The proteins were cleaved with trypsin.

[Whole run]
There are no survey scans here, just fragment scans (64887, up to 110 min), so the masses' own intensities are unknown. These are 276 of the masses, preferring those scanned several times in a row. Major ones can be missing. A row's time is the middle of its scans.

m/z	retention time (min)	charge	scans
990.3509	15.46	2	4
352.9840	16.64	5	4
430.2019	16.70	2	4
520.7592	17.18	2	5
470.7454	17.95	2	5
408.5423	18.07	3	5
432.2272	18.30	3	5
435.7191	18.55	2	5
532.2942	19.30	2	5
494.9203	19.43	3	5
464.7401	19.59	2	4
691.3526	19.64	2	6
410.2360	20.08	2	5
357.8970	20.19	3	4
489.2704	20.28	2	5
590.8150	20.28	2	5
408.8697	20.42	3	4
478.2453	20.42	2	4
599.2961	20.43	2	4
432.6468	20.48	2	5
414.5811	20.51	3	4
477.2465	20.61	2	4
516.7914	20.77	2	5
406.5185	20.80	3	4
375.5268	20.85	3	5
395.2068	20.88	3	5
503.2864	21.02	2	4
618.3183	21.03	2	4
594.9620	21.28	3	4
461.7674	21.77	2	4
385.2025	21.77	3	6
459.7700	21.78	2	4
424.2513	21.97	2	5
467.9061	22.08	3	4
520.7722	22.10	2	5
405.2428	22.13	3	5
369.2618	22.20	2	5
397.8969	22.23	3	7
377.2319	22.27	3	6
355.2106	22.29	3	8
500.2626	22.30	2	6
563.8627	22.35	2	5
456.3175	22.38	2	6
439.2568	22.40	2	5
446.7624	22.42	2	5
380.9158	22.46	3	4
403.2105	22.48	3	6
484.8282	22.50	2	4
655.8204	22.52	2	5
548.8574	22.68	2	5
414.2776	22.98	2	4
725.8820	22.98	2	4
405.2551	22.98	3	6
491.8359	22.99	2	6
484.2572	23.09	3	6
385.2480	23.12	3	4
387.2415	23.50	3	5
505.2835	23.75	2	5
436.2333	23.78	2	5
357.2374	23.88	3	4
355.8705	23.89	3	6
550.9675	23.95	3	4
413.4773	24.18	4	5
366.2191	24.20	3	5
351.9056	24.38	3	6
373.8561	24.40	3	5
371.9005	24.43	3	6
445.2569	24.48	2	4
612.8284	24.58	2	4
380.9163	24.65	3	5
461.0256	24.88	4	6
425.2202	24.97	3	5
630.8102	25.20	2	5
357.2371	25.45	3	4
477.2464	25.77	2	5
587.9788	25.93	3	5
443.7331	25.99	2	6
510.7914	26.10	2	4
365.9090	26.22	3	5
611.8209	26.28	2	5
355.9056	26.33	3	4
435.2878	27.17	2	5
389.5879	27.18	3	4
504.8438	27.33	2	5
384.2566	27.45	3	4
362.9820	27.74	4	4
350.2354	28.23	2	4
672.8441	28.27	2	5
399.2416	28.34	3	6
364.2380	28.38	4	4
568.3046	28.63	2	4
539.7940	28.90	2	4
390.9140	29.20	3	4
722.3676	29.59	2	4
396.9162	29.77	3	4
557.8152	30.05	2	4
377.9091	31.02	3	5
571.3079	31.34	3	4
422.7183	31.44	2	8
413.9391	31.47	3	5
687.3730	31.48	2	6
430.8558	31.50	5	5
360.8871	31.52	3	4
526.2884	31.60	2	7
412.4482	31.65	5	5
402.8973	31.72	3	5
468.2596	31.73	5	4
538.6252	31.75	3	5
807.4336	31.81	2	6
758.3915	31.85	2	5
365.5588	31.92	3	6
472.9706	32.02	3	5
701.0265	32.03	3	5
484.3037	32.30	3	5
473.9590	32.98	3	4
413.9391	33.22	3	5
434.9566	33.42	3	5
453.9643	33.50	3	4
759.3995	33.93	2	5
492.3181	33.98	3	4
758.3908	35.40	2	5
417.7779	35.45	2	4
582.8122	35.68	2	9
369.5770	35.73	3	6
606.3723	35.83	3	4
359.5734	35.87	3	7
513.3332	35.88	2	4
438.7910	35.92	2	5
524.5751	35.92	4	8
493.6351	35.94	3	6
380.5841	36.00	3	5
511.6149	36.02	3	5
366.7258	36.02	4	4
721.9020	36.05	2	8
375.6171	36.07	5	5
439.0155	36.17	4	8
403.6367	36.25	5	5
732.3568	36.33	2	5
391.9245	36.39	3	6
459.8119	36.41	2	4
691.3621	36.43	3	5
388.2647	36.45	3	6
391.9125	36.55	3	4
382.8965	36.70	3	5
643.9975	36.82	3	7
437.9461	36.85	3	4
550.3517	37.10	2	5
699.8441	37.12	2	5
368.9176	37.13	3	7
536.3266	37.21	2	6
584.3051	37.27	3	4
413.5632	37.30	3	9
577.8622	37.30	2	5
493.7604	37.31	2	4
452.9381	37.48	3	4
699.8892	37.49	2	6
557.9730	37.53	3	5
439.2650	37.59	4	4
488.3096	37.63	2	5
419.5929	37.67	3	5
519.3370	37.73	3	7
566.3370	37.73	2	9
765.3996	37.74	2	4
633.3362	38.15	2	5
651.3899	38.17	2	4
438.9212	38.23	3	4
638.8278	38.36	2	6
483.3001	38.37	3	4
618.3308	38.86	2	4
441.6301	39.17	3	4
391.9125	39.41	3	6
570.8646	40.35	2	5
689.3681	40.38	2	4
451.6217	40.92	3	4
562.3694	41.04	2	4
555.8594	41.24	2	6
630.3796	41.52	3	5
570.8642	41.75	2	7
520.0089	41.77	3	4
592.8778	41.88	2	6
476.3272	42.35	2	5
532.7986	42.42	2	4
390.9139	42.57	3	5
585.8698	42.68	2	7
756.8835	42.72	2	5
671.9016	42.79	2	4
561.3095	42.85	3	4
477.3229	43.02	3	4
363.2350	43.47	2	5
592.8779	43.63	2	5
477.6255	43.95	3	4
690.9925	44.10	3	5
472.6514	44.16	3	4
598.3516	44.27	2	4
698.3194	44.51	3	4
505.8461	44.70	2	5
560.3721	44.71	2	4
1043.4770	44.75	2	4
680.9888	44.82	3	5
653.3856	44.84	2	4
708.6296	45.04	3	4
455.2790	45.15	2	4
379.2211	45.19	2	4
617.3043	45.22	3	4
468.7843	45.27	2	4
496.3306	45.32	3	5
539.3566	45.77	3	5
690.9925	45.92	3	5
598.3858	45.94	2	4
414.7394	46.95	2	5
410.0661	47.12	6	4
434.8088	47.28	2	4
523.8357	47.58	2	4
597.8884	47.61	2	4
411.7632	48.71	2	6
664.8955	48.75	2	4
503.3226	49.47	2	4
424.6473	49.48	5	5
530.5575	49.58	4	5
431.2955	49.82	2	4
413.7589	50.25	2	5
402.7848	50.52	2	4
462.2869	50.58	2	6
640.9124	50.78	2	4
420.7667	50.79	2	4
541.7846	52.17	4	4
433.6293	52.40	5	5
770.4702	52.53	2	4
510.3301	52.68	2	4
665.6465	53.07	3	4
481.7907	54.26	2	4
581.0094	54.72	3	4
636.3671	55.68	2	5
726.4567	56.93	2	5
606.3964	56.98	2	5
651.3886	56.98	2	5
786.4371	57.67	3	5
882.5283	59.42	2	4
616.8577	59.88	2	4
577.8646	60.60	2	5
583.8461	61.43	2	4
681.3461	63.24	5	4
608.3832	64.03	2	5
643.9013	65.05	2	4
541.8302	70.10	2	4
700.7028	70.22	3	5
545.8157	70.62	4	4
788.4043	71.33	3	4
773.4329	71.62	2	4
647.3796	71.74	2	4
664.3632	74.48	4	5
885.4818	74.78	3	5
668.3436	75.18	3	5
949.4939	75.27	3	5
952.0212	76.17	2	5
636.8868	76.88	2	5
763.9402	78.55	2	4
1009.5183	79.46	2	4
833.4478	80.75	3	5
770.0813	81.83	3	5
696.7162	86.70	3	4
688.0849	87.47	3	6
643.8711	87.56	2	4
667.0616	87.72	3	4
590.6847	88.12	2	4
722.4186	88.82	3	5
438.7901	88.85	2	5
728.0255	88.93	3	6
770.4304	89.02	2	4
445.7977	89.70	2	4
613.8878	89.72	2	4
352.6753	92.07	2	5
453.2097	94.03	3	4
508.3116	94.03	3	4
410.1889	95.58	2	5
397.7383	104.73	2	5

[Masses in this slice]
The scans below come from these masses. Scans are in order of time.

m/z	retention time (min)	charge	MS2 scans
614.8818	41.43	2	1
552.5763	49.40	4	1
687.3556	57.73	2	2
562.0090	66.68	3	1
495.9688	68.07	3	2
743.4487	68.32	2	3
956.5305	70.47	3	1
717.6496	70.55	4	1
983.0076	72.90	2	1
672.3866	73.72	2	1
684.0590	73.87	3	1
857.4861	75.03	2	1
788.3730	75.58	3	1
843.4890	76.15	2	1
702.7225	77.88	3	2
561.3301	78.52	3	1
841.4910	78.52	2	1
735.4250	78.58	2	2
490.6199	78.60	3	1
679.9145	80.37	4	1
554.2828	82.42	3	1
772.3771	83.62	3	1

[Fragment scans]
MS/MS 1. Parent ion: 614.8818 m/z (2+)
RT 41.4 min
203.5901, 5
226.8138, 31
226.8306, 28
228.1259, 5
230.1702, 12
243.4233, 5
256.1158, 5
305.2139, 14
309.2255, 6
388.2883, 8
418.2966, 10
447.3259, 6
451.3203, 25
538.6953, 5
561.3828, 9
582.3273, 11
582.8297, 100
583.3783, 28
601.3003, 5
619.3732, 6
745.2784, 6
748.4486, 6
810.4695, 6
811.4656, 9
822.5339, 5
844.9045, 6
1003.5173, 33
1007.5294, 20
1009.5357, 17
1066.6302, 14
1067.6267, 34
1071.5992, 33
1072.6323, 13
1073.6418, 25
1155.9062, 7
Sequence: unassigned

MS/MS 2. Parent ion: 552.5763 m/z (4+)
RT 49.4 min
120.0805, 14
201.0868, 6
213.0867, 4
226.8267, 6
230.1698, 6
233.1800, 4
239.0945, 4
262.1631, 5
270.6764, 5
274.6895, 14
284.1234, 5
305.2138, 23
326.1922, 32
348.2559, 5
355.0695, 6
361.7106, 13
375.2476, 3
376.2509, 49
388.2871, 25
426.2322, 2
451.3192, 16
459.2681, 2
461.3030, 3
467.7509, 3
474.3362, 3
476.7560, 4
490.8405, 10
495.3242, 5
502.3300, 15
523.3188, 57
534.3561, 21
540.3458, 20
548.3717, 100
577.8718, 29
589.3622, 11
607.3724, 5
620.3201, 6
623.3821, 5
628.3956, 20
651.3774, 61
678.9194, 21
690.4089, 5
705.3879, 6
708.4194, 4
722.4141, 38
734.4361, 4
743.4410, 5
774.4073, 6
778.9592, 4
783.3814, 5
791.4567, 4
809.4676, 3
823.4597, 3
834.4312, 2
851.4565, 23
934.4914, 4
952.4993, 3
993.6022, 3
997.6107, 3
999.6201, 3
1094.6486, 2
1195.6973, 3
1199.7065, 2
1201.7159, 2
Sequence: [+304.2071]-AFQAETTSSK[+304.2071]PK[+304.2071]
How sure: near certain
Explained peaks: 451.3192 -> y1; 548.3717 -> y2; 274.6895 -> y2²⁺; 490.8405 -> y3²⁺; 534.3561 -> y4²⁺; 577.8718 -> y5²⁺; 628.3956 -> y6²⁺; 678.9194 -> y7²⁺; 743.4410 -> y8²⁺; 778.9592 -> y9²⁺; 376.2509 -> b1; 523.3188 -> b2; 651.3774 -> b3; 722.4141 -> b4; 851.4565 -> b5; 952.4993 -> b6; 734.4361 -> y8-H2O²⁺; 705.3879 -> b4-NH3; 834.4312 -> b5-NH3; 934.4914 -> b6-H2O; 348.2559 -> a1; 495.3242 -> a2; 623.3821 -> a3; 823.4597 -> a5; 201.0868 -> int. AE; 589.3622 -> int. SSK[+304.2071]-H2O; 607.3724 -> int. SSK[+304.2071]; 708.4194 -> int. TSSK[+304.2071]; 120.0805 -> F immonium; 305.2138 -> cleaved tag

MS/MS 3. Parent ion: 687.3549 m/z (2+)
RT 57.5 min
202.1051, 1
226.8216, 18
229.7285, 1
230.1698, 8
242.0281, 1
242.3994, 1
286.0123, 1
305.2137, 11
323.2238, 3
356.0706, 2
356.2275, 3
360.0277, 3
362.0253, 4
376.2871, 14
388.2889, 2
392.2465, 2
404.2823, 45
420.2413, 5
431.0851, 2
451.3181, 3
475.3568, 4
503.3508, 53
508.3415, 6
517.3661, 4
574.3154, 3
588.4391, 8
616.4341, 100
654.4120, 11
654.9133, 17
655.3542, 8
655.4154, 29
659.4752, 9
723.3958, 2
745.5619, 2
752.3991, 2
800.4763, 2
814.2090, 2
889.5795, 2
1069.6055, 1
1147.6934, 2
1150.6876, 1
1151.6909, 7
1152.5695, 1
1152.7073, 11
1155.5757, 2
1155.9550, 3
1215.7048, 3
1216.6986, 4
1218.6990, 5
Sequence: none found

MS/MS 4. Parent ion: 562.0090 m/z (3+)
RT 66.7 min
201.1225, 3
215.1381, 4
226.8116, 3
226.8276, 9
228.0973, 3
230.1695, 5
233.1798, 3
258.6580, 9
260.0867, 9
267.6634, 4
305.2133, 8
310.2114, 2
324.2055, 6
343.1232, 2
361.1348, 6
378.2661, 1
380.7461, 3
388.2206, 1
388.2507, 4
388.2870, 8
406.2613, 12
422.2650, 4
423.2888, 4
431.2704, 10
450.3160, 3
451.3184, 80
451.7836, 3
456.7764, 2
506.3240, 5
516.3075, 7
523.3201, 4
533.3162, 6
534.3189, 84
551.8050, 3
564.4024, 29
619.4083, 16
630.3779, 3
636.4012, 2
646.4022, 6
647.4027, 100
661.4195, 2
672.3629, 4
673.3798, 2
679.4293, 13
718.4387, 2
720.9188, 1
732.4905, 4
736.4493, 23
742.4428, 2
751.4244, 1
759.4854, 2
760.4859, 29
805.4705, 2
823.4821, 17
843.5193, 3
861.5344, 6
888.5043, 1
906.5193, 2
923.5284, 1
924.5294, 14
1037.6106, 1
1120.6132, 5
Sequence: [+304.2071]-TQLLTSGDLK[+304.2071]
How sure: near certain
Explained peaks: 451.3184 -> y1; 564.4024 -> y2; 679.4293 -> y3; 736.4493 -> y4; 823.4821 -> y5; 924.5294 -> y6; 1037.6106 -> y7; 406.2613 -> b1; 534.3189 -> b2; 647.4027 -> b3; 760.4859 -> b4; 861.5344 -> b5; 1120.6132 -> b8; 661.4195 -> y3-H2O; 718.4387 -> y4-H2O; 805.4705 -> y5-H2O; 906.5193 -> y6-H2O; 516.3075 -> b2-H2O; 630.3779 -> b3-NH3; 843.5193 -> b5-H2O; 378.2661 -> a1; 506.3240 -> a2; 619.4083 -> a3; 732.4905 -> a4; 215.1381 -> int. LT; 260.0867 -> int. SGD; 361.1348 -> int. TSGD; 305.2133 -> cleaved tag

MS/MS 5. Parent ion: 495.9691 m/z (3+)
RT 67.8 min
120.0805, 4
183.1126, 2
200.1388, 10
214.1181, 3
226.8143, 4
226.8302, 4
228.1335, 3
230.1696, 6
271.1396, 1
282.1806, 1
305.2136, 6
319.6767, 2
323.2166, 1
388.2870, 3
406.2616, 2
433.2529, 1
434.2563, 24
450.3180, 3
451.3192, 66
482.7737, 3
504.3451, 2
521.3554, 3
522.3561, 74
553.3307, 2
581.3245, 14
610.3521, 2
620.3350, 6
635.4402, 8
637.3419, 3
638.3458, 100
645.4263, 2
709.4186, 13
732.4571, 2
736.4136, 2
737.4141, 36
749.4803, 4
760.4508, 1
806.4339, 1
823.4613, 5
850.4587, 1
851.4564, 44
Sequence: [+304.2071]-EFGVNLAK[+304.2071]
How sure: near certain
Explained peaks: 451.3192 -> y1; 522.3561 -> y2; 635.4402 -> y3; 749.4803 -> y4; 434.2563 -> b1; 581.3245 -> b2; 638.3458 -> b3; 737.4141 -> b4; 851.4564 -> b5; 504.3451 -> y2-H2O; 732.4571 -> y4-NH3; 620.3350 -> b3-H2O; 406.2616 -> a1; 553.3307 -> a2; 610.3521 -> a3; 709.4186 -> a4; 823.4613 -> a5; 200.1388 -> int. NL-CO; 214.1181 -> int. VN; 228.1335 -> int. NL; 271.1396 -> int. GVN; 120.0805 -> F immonium; 305.2136 -> cleaved tag

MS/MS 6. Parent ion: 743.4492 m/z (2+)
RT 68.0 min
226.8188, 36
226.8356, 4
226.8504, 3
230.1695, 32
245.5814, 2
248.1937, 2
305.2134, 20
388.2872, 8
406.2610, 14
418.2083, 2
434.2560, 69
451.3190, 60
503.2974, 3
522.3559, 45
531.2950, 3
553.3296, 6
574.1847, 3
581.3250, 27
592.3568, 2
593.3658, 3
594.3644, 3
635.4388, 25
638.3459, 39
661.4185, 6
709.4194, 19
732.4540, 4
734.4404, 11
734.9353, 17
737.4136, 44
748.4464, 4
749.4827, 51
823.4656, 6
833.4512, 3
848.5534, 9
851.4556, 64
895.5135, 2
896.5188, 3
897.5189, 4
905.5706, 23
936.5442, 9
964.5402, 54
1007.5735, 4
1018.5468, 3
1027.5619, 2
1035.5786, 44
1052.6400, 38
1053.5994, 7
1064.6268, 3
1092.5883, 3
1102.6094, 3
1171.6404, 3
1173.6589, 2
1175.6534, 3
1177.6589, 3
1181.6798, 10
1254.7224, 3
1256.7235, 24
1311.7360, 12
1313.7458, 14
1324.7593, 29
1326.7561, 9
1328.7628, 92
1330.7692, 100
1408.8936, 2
Same neutral mass as scan 5, at another charge and at about the same time. The peaks in common include that scan's b2, b3, b4, b5, y1, y2, y3 and y4.
Sequence: [+304.2071]-EFGVNLAK[+304.2071]
How sure: near certain
Explained peaks: 451.3190 -> y1; 522.3559 -> y2; 635.4388 -> y3; 749.4827 -> y4; 848.5534 -> y5; 905.5706 -> y6; 1052.6400 -> y7; 434.2560 -> b1; 581.3250 -> b2; 638.3459 -> b3; 737.4136 -> b4; 851.4556 -> b5; 964.5402 -> b6; 1035.5786 -> b7; 732.4540 -> y4-NH3; 833.4512 -> b5-H2O; 1018.5468 -> b7-NH3; 406.2610 -> a1; 553.3296 -> a2; 709.4194 -> a4; 823.4656 -> a5; 936.5442 -> a6; 734.4404 -> prec-H2O²⁺; 734.9353 -> prec-NH3²⁺; 418.2083 -> int. FGVN; 305.2134 -> cleaved tag

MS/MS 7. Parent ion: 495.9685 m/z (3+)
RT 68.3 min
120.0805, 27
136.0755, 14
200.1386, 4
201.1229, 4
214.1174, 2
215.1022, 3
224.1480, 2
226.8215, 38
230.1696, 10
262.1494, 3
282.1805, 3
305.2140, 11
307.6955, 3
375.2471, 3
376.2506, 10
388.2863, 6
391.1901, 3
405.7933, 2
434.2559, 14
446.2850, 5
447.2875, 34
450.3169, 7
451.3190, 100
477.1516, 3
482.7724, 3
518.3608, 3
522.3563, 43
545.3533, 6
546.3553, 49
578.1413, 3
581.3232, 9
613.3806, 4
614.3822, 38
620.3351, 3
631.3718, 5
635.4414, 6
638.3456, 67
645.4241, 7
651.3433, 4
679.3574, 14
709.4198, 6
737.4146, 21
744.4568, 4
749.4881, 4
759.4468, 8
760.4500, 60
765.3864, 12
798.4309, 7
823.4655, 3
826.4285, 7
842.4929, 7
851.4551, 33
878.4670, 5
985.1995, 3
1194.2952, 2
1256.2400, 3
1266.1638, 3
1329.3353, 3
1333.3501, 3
The same neutral mass as scan 6, in a different charge state and at about the same time. Recurring here: that scan's b2, b3, b4, b5, y1, y2, y3 and y4.
Sequence: [+304.2071]-EFGVNLAK[+304.2071]
How sure: near certain
Explained peaks: 451.3190 -> y1; 522.3563 -> y2; 635.4414 -> y3; 749.4881 -> y4; 375.2471 -> y4²⁺; 434.2559 -> b1; 581.3232 -> b2; 638.3456 -> b3; 737.4146 -> b4; 851.4551 -> b5; 620.3351 -> b3-H2O; 709.4198 -> a4; 823.4655 -> a5; 214.1174 -> int. VN; 120.0805 -> F immonium; 305.2140 -> cleaved tag

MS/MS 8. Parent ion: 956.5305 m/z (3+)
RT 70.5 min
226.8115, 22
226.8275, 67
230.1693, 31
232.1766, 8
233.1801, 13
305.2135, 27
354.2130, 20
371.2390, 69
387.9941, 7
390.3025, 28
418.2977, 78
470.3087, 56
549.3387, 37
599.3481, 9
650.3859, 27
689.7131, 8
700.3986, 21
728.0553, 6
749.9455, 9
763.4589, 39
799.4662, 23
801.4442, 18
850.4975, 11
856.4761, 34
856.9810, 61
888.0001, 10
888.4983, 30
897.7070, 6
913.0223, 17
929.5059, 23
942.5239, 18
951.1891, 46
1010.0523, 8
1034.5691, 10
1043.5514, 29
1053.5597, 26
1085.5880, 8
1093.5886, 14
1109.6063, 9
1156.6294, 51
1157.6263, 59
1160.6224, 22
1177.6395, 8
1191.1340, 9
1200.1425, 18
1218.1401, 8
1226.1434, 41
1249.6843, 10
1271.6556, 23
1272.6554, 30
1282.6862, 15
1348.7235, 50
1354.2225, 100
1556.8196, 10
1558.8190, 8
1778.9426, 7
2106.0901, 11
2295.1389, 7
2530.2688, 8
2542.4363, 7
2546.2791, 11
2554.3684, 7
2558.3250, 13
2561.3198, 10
Sequence: [+304.2071]-IMTLSNEK[+304.2071]ADINQTTEVPVR
How sure: near certain
Explained peaks: 371.2390 -> y3; 470.3087 -> y4; 599.3481 -> y5; 700.3986 -> y6; 801.4442 -> y7; 929.5059 -> y8; 1043.5514 -> y9; 1156.6294 -> y10; 1271.6556 -> y11; 888.0001 -> y13²⁺; 1109.6063 -> y17²⁺; 418.2977 -> b1; 549.3387 -> b2; 650.3859 -> b3; 850.4975 -> b5; 1093.5886 -> b7; 856.4761 -> b10²⁺; 913.0223 -> b11²⁺; 354.2130 -> y3-NH3; 1191.1340 -> b16-NH3²⁺; 390.3025 -> a1; 305.2135 -> cleaved tag; 856.9810 -> b10²⁺+i; 1157.6263 -> y10+i; 1272.6554 -> y11+i

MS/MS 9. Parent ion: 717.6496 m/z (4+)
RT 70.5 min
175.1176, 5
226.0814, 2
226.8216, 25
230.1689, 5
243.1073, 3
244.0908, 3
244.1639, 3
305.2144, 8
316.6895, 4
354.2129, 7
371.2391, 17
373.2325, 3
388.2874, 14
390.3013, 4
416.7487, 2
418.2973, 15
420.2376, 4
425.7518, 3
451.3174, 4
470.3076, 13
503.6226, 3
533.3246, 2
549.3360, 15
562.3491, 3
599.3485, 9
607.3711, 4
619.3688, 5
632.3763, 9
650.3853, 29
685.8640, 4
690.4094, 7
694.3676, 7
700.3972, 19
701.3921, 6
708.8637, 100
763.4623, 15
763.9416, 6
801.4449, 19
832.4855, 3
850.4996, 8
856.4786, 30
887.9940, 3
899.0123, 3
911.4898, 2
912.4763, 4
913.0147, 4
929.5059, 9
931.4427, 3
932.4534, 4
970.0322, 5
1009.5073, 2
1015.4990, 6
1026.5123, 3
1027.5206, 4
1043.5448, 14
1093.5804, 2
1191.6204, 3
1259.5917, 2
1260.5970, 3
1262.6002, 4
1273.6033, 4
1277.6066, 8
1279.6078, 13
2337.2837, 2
The same neutral mass as scan 8, at another charge and at about the same time. Recurring here: that scan's y3, y4, y5, y6, y7, y8, y9 and y13²⁺.
Sequence: [+304.2071]-IMTLSNEK[+304.2071]ADINQTTEVPVR
How sure: near certain
Explained peaks: 175.1176 -> y1; 371.2391 -> y3; 470.3076 -> y4; 599.3485 -> y5; 700.3972 -> y6; 801.4449 -> y7; 929.5059 -> y8; 1043.5448 -> y9; 887.9940 -> y13²⁺; 418.2973 -> b1; 549.3360 -> b2; 650.3853 -> b3; 763.4623 -> b4; 850.4996 -> b5; 1093.5804 -> b7; 856.4786 -> b10²⁺; 913.0147 -> b11²⁺; 970.0322 -> b12²⁺; 354.2129 -> y3-NH3; 911.4898 -> y8-H2O; 912.4763 -> y8-NH3; 1026.5123 -> y9-NH3; 632.3763 -> b3-H2O; 832.4855 -> b5-H2O; 390.3013 -> a1; 226.0814 -> int. NE-H2O; 243.1073 -> int. NQ; 244.0908 -> int. NE; 562.3491 -> int. EK[+304.2071]; 619.3688 -> int. K[+304.2071]AD; 305.2144 -> cleaved tag; 1027.5206 -> y9-NH3+i

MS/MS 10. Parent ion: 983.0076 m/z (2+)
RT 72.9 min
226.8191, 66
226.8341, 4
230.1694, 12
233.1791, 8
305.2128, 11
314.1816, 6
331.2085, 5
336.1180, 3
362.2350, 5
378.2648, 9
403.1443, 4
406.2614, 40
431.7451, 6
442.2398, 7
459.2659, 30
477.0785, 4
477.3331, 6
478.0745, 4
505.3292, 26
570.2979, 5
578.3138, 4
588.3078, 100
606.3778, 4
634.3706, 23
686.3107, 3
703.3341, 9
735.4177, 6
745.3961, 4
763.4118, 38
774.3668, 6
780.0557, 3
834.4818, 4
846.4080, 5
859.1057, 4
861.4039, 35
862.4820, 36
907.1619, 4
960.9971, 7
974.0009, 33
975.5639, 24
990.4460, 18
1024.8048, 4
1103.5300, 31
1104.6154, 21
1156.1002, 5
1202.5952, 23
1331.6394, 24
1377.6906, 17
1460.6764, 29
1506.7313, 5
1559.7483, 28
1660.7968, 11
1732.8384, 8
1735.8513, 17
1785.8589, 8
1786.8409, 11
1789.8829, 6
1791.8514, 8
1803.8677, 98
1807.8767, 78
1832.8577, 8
Sequence: [+304.2071]-TVEEVLESADEQGVR
How sure: near certain
Explained peaks: 331.2085 -> y3; 459.2659 -> y4; 588.3078 -> y5; 703.3341 -> y6; 774.3668 -> y7; 861.4039 -> y8; 990.4460 -> y9; 1103.5300 -> y10; 1202.5952 -> y11; 1331.6394 -> y12; 1460.6764 -> y13; 1559.7483 -> y14; 406.2614 -> b1; 505.3292 -> b2; 634.3706 -> b3; 763.4118 -> b4; 862.4820 -> b5; 975.5639 -> b6; 1104.6154 -> b7; 1377.6906 -> b10; 1506.7313 -> b11; 314.1816 -> y3-NH3; 442.2398 -> y4-NH3; 570.2979 -> y5-H2O; 686.3107 -> y6-NH3; 745.3961 -> b4-H2O; 378.2648 -> a1; 477.3331 -> a2; 606.3778 -> a3; 735.4177 -> a4; 834.4818 -> a5; 974.0009 -> prec-H2O²⁺; 403.1443 -> int. ESAD; 305.2128 -> cleaved tag

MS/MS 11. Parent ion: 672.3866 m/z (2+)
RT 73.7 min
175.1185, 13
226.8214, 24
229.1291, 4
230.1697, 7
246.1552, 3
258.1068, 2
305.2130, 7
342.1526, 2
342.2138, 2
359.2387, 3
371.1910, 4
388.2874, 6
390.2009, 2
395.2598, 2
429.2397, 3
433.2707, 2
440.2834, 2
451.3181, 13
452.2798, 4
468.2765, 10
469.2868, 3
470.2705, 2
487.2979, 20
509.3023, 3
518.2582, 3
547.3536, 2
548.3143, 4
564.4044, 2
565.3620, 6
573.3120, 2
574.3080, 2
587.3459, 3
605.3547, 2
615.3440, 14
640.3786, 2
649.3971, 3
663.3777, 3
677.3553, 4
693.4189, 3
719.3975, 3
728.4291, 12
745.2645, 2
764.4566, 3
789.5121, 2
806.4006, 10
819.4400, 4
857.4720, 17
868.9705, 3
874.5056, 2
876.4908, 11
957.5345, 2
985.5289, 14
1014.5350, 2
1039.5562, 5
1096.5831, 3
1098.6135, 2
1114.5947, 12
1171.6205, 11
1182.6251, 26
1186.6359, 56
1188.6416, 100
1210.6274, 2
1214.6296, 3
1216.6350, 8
Sequence: [+304.2071]-YFIEQIAR
How sure: near certain
Explained peaks: 175.1185 -> y1; 246.1552 -> y2; 359.2387 -> y3; 487.2979 -> y4; 876.4908 -> y7; 468.2765 -> b1; 615.3440 -> b2; 728.4291 -> b3; 857.4720 -> b4; 985.5289 -> b5; 1098.6135 -> b6; 229.1291 -> y2-NH3; 342.2138 -> y3-NH3; 469.2868 -> y4-H2O; 470.2705 -> y4-NH3; 440.2834 -> a1; 587.3459 -> a2; 957.5345 -> a5; 663.3777 -> prec-H2O²⁺; 371.1910 -> int. IEQ; 390.2009 -> int. FIE; 518.2582 -> int. FIEQ; 305.2130 -> cleaved tag

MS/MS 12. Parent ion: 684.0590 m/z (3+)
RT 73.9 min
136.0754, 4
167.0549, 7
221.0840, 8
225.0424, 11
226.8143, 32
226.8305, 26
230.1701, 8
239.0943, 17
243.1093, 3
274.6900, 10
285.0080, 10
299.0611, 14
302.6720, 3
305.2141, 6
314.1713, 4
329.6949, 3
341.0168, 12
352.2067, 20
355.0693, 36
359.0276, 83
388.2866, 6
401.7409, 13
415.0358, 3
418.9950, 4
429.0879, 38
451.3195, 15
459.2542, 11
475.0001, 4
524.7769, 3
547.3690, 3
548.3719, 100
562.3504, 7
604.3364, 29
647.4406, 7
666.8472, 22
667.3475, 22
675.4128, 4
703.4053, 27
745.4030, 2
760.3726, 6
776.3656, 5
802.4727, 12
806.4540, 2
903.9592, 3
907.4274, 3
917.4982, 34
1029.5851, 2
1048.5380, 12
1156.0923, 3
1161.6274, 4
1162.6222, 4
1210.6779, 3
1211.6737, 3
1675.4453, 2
Sequence: [+304.2071]-NGQVVDMLNGAVPK[+304.2071]
How sure: near certain
Explained peaks: 451.3195 -> y1; 548.3719 -> y2; 274.6900 -> y2²⁺; 647.4406 -> y3; 604.3364 -> b3; 703.4053 -> b4; 802.4727 -> b5; 917.4982 -> b6; 1048.5380 -> b7; 1161.6274 -> b8; 459.2542 -> b2-NH3; 675.4128 -> a4; 243.1093 -> int. NGA; 314.1713 -> int. VVD; 305.2141 -> cleaved tag; 1162.6222 -> b8+i

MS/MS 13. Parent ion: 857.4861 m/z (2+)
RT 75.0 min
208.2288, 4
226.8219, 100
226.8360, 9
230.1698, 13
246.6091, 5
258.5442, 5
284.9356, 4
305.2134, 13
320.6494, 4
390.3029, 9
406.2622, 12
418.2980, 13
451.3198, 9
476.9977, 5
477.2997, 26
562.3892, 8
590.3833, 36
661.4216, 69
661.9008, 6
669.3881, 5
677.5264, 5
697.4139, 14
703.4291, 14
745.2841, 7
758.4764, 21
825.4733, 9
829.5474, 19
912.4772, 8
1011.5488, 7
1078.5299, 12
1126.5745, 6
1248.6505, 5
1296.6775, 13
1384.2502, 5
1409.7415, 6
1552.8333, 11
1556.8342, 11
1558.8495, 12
Sequence: [+304.2071]-IGLDVGGEW[+31.9898]K[+304.2071]
How sure: very likely
Explained peaks: 451.3198 -> y1; 669.3881 -> y2; 912.4772 -> y5; 1011.5488 -> y6; 1126.5745 -> y7; 1296.6775 -> y9; 418.2980 -> b1; 703.4291 -> b4; 390.3029 -> a1; 305.2134 -> cleaved tag

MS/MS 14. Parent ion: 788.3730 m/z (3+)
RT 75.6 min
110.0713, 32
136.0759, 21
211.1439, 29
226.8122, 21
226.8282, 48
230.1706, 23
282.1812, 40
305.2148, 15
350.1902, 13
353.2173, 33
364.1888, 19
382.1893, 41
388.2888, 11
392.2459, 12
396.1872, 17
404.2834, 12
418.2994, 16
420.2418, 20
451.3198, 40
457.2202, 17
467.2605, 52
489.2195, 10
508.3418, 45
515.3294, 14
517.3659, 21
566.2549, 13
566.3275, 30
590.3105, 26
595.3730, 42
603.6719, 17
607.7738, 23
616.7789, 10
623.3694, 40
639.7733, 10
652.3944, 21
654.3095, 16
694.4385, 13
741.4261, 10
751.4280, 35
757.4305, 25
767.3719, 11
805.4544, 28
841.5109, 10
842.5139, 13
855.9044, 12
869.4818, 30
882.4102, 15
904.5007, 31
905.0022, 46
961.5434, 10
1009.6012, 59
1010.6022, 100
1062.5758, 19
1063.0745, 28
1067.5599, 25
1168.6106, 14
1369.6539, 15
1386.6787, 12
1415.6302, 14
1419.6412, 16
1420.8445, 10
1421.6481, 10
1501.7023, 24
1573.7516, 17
Sequence: [+304.2071]-DM[+15.9949]SHADW[+31.9898]TYFNQLLNR
How sure: very likely
Explained peaks: 515.3294 -> y4; 757.4305 -> y6; 904.5007 -> y7; 1067.5599 -> y8; 1168.6106 -> y9; 1386.6787 -> y10; 1501.7023 -> y11; 420.2418 -> b1; 654.3095 -> b3; 396.1872 -> b4²⁺; 489.2195 -> b6²⁺; 1369.6539 -> y10-NH3; 590.3105 -> b3-CH4SO; 639.7733 -> b8-H2O²⁺; 392.2459 -> a1; 110.0713 -> H immonium; 136.0759 -> Y immonium; 305.2148 -> cleaved tag

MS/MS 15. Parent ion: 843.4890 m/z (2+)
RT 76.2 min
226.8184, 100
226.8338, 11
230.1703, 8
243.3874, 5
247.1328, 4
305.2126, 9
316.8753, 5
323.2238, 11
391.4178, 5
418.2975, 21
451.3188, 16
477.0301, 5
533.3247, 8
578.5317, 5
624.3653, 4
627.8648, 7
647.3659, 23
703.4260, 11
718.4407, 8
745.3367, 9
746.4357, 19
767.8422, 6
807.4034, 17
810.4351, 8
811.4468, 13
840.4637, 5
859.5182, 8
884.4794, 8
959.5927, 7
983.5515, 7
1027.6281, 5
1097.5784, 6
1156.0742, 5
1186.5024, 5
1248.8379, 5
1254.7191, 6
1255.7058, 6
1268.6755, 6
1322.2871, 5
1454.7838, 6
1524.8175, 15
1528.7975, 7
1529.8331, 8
Against scan 13, this peptide measures about 27.99 Da lighter. Recurring here: scan 13's b1, b4 and y1. Shifted by that mass: that scan's y5 to 884.4794, y6 to 983.5515, y9 to 1268.6755.
Sequence: [+304.2071]-IGLDVGGEW[+3.9949]K[+304.2071]
How sure: very likely
Explained peaks: 451.3188 -> y1; 884.4794 -> y5; 983.5515 -> y6; 1268.6755 -> y9; 418.2975 -> b1; 703.4260 -> b4; 859.5182 -> b6; 624.3653 -> y2-NH3; 810.4351 -> y4-NH3; 305.2126 -> cleaved tag

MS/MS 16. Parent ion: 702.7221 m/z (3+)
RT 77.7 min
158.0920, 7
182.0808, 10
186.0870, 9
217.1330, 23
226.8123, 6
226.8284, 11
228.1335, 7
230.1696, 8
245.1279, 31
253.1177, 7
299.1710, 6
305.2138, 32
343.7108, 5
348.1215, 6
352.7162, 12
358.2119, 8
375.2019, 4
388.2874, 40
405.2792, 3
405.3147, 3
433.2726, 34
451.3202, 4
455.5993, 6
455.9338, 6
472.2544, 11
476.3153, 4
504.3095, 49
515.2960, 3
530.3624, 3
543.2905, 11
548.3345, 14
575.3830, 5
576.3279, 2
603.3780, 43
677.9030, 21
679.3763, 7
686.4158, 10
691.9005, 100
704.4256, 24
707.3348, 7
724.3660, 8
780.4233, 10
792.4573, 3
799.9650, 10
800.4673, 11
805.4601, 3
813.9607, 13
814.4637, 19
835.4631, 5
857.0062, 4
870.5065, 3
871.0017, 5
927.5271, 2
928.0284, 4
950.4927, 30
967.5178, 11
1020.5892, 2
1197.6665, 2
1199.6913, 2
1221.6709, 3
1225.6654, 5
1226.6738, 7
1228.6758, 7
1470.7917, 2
Sequence: [+304.2071]-QAVTMDK[+304.2071]PFLNAY
How sure: near certain
Explained peaks: 182.0808 -> y1; 253.1177 -> y2; 724.3660 -> y6; 433.2726 -> b1; 504.3095 -> b2; 603.3780 -> b3; 704.4256 -> b4; 835.4631 -> b5; 950.4927 -> b6; 691.9005 -> b7²⁺; 813.9607 -> b9²⁺; 870.5065 -> b10²⁺; 927.5271 -> b11²⁺; 707.3348 -> y6-NH3; 686.4158 -> b4-H2O; 405.2792 -> a1; 476.3153 -> a2; 575.3830 -> a3; 158.0920 -> int. NA-CO; 186.0870 -> int. NA; 217.1330 -> int. PF-CO; 228.1335 -> int. LN; 245.1279 -> int. PF; 299.1710 -> int. LNA; 348.1215 -> int. TMD; 358.2119 -> int. PFL; 375.2019 -> int. FLN; 472.2544 -> int. PFLN; 530.3624 -> int. K[+304.2071]P; 543.2905 -> int. PFLNA; 548.3345 -> int. DK[+304.2071]; 679.3763 -> int. MDK[+304.2071]; 780.4233 -> int. TMDK[+304.2071]; 792.4573 -> int. DK[+304.2071]PF; 305.2138 -> cleaved tag; 814.4637 -> b9²⁺+i; 871.0017 -> b10²⁺+i

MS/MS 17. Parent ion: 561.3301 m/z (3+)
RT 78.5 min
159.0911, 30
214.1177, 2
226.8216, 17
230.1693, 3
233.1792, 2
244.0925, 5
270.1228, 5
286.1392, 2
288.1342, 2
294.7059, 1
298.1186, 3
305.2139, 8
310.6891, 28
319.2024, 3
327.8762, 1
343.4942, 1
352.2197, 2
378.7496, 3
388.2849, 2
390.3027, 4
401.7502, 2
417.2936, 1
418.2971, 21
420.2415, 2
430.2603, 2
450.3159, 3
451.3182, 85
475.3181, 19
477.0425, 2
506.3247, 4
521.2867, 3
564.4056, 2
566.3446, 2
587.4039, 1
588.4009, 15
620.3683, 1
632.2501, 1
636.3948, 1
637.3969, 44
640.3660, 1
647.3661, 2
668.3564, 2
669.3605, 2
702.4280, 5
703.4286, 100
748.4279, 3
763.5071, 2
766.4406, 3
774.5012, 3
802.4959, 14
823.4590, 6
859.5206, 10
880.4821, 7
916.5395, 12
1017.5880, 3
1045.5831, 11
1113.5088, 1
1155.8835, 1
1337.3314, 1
Compared with scan 15, this peptide measures about 3.99 Da lighter. Recurring here: that scan's b1, b4, b6 and y1. Shifted by that mass: that scan's y5 to 880.4821.
Sequence: [+304.2071]-IGLDVGGEWK[+304.2071]
How sure: near certain
Explained peaks: 451.3182 -> y1; 637.3969 -> y2; 319.2024 -> y2²⁺; 766.4406 -> y3; 823.4590 -> y4; 880.4821 -> y5; 418.2971 -> b1; 475.3181 -> b2; 588.4009 -> b3; 703.4286 -> b4; 802.4959 -> b5; 859.5206 -> b6; 916.5395 -> b7; 1045.5831 -> b8; 620.3683 -> y2-NH3; 310.6891 -> y2-NH3²⁺; 748.4279 -> y3-H2O; 390.3027 -> a1; 774.5012 -> a5; 1017.5880 -> a8; 214.1177 -> int. VGG; 244.0925 -> int. GGE; 286.1392 -> int. GLD; 159.0911 -> W immonium; 305.2139 -> cleaved tag

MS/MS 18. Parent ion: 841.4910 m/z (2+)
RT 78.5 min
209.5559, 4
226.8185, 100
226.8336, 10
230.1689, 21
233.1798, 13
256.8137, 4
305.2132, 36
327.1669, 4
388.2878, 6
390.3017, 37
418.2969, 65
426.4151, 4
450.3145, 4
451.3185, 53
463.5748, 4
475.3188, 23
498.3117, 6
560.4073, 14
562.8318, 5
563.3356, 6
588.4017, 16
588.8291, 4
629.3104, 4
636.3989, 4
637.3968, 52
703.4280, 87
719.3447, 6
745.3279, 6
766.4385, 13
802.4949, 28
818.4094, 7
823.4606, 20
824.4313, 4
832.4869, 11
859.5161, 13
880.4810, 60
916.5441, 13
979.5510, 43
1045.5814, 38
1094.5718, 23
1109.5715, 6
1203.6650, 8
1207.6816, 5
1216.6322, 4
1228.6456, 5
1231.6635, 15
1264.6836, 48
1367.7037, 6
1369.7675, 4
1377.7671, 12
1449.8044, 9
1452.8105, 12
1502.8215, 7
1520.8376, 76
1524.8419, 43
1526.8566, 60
Same neutral mass as scan 17, in a different charge state and at about the same time. The peaks in common include that scan's b6, b7, b8, y1, y2, y3, y4 and y5.
Sequence: [+304.2071]-IGLDVGGEWK[+304.2071]
How sure: near certain
Explained peaks: 451.3185 -> y1; 637.3968 -> y2; 766.4385 -> y3; 823.4606 -> y4; 880.4810 -> y5; 979.5510 -> y6; 1094.5718 -> y7; 1264.6836 -> y9; 418.2969 -> b1; 475.3188 -> b2; 588.4017 -> b3; 703.4280 -> b4; 802.4949 -> b5; 859.5161 -> b6; 916.5441 -> b7; 1045.5814 -> b8; 1231.6635 -> b9; 390.3017 -> a1; 560.4073 -> a3; 1203.6650 -> a9; 832.4869 -> prec-H2O²⁺; 305.2132 -> cleaved tag

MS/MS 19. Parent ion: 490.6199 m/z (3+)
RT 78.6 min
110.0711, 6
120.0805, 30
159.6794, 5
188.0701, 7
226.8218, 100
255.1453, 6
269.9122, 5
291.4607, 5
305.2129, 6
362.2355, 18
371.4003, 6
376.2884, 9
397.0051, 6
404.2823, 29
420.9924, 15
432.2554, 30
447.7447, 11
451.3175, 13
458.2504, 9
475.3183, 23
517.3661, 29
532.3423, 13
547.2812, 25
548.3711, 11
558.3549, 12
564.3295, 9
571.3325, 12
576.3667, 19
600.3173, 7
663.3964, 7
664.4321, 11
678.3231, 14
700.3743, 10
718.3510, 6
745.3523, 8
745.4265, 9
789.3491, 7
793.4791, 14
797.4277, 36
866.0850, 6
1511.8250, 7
Sequence: [+304.2071]-GLTPPELWPR
How sure: near certain
Explained peaks: 458.2504 -> y3; 571.3325 -> y4; 700.3743 -> y5; 797.4277 -> y6; 447.7447 -> y7²⁺; 362.2355 -> b1; 475.3183 -> b2; 576.3667 -> b3; 255.1453 -> y2-NH3; 558.3549 -> b3-H2O; 548.3711 -> a3; 305.2129 -> cleaved tag

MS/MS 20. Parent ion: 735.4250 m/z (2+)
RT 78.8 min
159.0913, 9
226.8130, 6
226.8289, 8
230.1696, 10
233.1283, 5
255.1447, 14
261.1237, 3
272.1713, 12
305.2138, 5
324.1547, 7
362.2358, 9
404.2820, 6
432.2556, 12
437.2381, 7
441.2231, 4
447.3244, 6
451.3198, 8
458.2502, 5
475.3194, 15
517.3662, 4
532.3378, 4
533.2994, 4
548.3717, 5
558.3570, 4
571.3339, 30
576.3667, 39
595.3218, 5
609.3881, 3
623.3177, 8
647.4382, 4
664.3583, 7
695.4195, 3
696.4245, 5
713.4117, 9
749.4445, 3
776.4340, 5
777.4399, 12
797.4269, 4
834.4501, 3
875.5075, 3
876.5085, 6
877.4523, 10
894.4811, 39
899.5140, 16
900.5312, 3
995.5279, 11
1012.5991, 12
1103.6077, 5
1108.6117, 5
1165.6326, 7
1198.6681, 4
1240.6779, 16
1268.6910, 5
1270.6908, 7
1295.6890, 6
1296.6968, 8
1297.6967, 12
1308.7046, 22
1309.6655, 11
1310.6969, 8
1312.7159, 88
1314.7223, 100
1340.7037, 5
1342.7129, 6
The same neutral mass as scan 19, at another charge and at about the same time. The peaks in common include scan 19's b1, b2, b3, y3, y4 and y6.
Sequence: [+304.2071]-GLTPPELWPR
How sure: near certain
Explained peaks: 272.1713 -> y2; 458.2502 -> y3; 571.3339 -> y4; 797.4269 -> y6; 894.4811 -> y7; 995.5279 -> y8; 1108.6117 -> y9; 362.2358 -> b1; 475.3194 -> b2; 576.3667 -> b3; 899.5140 -> b6; 1012.5991 -> b7; 1198.6681 -> b8; 255.1447 -> y2-NH3; 441.2231 -> y3-NH3; 877.4523 -> y7-NH3; 558.3570 -> b3-H2O; 447.3244 -> a2; 548.3717 -> a3; 324.1547 -> int. PPE; 437.2381 -> int. PPEL; 623.3177 -> int. PPELW; 159.0913 -> W immonium; 305.2138 -> cleaved tag
Probable second peptide in the scan: [+304.2071]-SNTGLVIDPYFSGTK[+304.2071] (3+), giving 451.3198 -> y1; 609.3881 -> y3; 664.3583 -> b4; 696.4245 -> y4; 777.4399 -> b5; 876.5085 -> b6; 1103.6077 -> y7

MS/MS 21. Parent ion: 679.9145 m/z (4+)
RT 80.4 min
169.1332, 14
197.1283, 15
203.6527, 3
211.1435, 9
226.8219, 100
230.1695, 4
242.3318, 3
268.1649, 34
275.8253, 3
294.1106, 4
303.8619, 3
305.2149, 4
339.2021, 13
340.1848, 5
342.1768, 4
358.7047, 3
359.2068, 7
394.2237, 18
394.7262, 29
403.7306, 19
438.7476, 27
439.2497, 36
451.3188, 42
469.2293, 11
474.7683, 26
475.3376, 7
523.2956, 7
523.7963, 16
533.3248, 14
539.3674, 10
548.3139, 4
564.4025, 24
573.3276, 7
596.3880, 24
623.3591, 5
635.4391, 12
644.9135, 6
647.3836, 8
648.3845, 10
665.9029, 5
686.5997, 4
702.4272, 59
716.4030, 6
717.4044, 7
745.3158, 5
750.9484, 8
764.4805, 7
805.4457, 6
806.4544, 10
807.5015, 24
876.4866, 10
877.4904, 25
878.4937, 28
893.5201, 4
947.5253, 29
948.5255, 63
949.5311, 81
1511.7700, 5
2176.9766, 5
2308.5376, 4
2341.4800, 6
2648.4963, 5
Sequence: [+304.2071]-VK[+304.2071]IQNPDPLPLEEAIK[+304.2071]
How sure: near certain
Explained peaks: 451.3188 -> y1; 564.4025 -> y2; 635.4391 -> y3; 764.4805 -> y4; 893.5201 -> y5; 475.3376 -> b3²⁺; 539.3674 -> b4²⁺; 596.3880 -> b5²⁺; 644.9135 -> b6²⁺; 702.4272 -> b7²⁺; 750.9484 -> b8²⁺; 807.5015 -> b9²⁺; 438.7476 -> y5-NH3²⁺; 340.1848 -> int. PLE; 469.2293 -> int. PLEE; 305.2149 -> cleaved tag

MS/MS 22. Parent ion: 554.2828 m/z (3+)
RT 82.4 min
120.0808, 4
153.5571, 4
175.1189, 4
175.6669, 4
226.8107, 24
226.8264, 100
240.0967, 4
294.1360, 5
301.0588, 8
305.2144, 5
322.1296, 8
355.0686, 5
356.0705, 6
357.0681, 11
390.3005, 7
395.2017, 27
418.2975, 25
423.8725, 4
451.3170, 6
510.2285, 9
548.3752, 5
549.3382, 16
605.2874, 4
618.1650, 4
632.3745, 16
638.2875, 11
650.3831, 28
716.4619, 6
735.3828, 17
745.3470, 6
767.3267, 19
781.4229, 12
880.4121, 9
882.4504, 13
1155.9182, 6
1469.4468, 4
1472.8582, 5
Sequence: [+304.2071]-LMTMLEQDGYR
How sure: near certain
Explained peaks: 175.1189 -> y1; 395.2017 -> y3; 510.2285 -> y4; 638.2875 -> y5; 767.3267 -> y6; 880.4121 -> y7; 418.2975 -> b1; 549.3382 -> b2; 650.3831 -> b3; 781.4229 -> b4; 632.3745 -> b3-H2O; 390.3005 -> a1; 305.2144 -> cleaved tag

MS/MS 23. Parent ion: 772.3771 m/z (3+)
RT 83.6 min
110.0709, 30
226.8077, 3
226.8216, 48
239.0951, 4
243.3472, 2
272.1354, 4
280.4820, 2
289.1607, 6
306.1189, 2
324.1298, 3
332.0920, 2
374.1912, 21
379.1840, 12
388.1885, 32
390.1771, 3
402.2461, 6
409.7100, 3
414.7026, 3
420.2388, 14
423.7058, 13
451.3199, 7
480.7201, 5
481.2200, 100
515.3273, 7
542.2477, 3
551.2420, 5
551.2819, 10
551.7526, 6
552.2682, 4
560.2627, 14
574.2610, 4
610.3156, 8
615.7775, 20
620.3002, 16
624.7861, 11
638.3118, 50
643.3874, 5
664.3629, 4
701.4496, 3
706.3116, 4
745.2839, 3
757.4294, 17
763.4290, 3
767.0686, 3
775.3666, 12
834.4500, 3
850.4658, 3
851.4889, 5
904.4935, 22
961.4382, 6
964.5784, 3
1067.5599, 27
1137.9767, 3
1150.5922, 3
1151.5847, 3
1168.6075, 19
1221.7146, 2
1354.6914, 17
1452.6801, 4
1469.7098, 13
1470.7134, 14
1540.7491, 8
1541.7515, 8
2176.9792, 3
Relative to scan 14, this peptide measures about 47.99 Da lighter. Recurring here: scan 14's b1, y4, y6, y7, y8 and y9.
Sequence: [+304.2071]-DMSHADWTYFNQLLNR
How sure: near certain
Explained peaks: 289.1607 -> y2; 402.2461 -> y3; 515.3273 -> y4; 643.3874 -> y5; 757.4294 -> y6; 904.4935 -> y7; 1067.5599 -> y8; 1168.6075 -> y9; 1354.6914 -> y10; 1469.7098 -> y11; 1540.7491 -> y12; 420.2388 -> b1; 551.2819 -> b2; 638.3118 -> b3; 775.3666 -> b4; 388.1885 -> b4²⁺; 423.7058 -> b5²⁺; 961.4382 -> b6; 481.2200 -> b6²⁺; 574.2610 -> b7²⁺; 624.7861 -> b8²⁺; 706.3116 -> b9²⁺; 272.1354 -> y2-NH3; 1150.5922 -> y9-H2O; 1151.5847 -> y9-NH3; 1452.6801 -> y11-NH3; 620.3002 -> b3-H2O; 379.1840 -> b4-H2O²⁺; 414.7026 -> b5-H2O²⁺; 615.7775 -> b8-H2O²⁺; 610.3156 -> a3; 324.1298 -> int. HAD; 390.1771 -> int. FNQ; 110.0709 -> H immonium; 1470.7134 -> y11+i; 1541.7515 -> y12+i

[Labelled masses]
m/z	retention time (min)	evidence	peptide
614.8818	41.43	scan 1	unknown
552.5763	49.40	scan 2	[+304.2071]-AFQAETTSSK[+304.2071]PK[+304.2071]
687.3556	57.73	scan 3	unknown
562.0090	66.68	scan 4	[+304.2071]-TQLLTSGDLK[+304.2071]
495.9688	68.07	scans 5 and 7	[+304.2071]-EFGVNLAK[+304.2071]
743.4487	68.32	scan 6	[+304.2071]-EFGVNLAK[+304.2071]
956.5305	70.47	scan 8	[+304.2071]-IMTLSNEK[+304.2071]ADINQTTEVPVR
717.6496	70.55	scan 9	[+304.2071]-IMTLSNEK[+304.2071]ADINQTTEVPVR
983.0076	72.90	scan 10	[+304.2071]-TVEEVLESADEQGVR
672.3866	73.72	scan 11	[+304.2071]-YFIEQIAR
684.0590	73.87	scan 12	[+304.2071]-NGQVVDMLNGAVPK[+304.2071]
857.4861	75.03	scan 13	[+304.2071]-IGLDVGGEW[+31.9898]K[+304.2071]
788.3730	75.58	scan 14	[+304.2071]-DM[+15.9949]SHADW[+31.9898]TYFNQLLNR
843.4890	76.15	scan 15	[+304.2071]-IGLDVGGEW[+3.9949]K[+304.2071]
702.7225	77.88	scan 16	[+304.2071]-QAVTMDK[+304.2071]PFLNAY
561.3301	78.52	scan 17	[+304.2071]-IGLDVGGEWK[+304.2071]
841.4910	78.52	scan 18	[+304.2071]-IGLDVGGEWK[+304.2071]
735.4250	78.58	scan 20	[+304.2071]-GLTPPELWPR
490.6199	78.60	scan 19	[+304.2071]-GLTPPELWPR
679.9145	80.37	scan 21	[+304.2071]-VK[+304.2071]IQNPDPLPLEEAIK[+304.2071]
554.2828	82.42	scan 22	[+304.2071]-LMTMLEQDGYR
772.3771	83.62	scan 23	[+304.2071]-DMSHADWTYFNQLLNR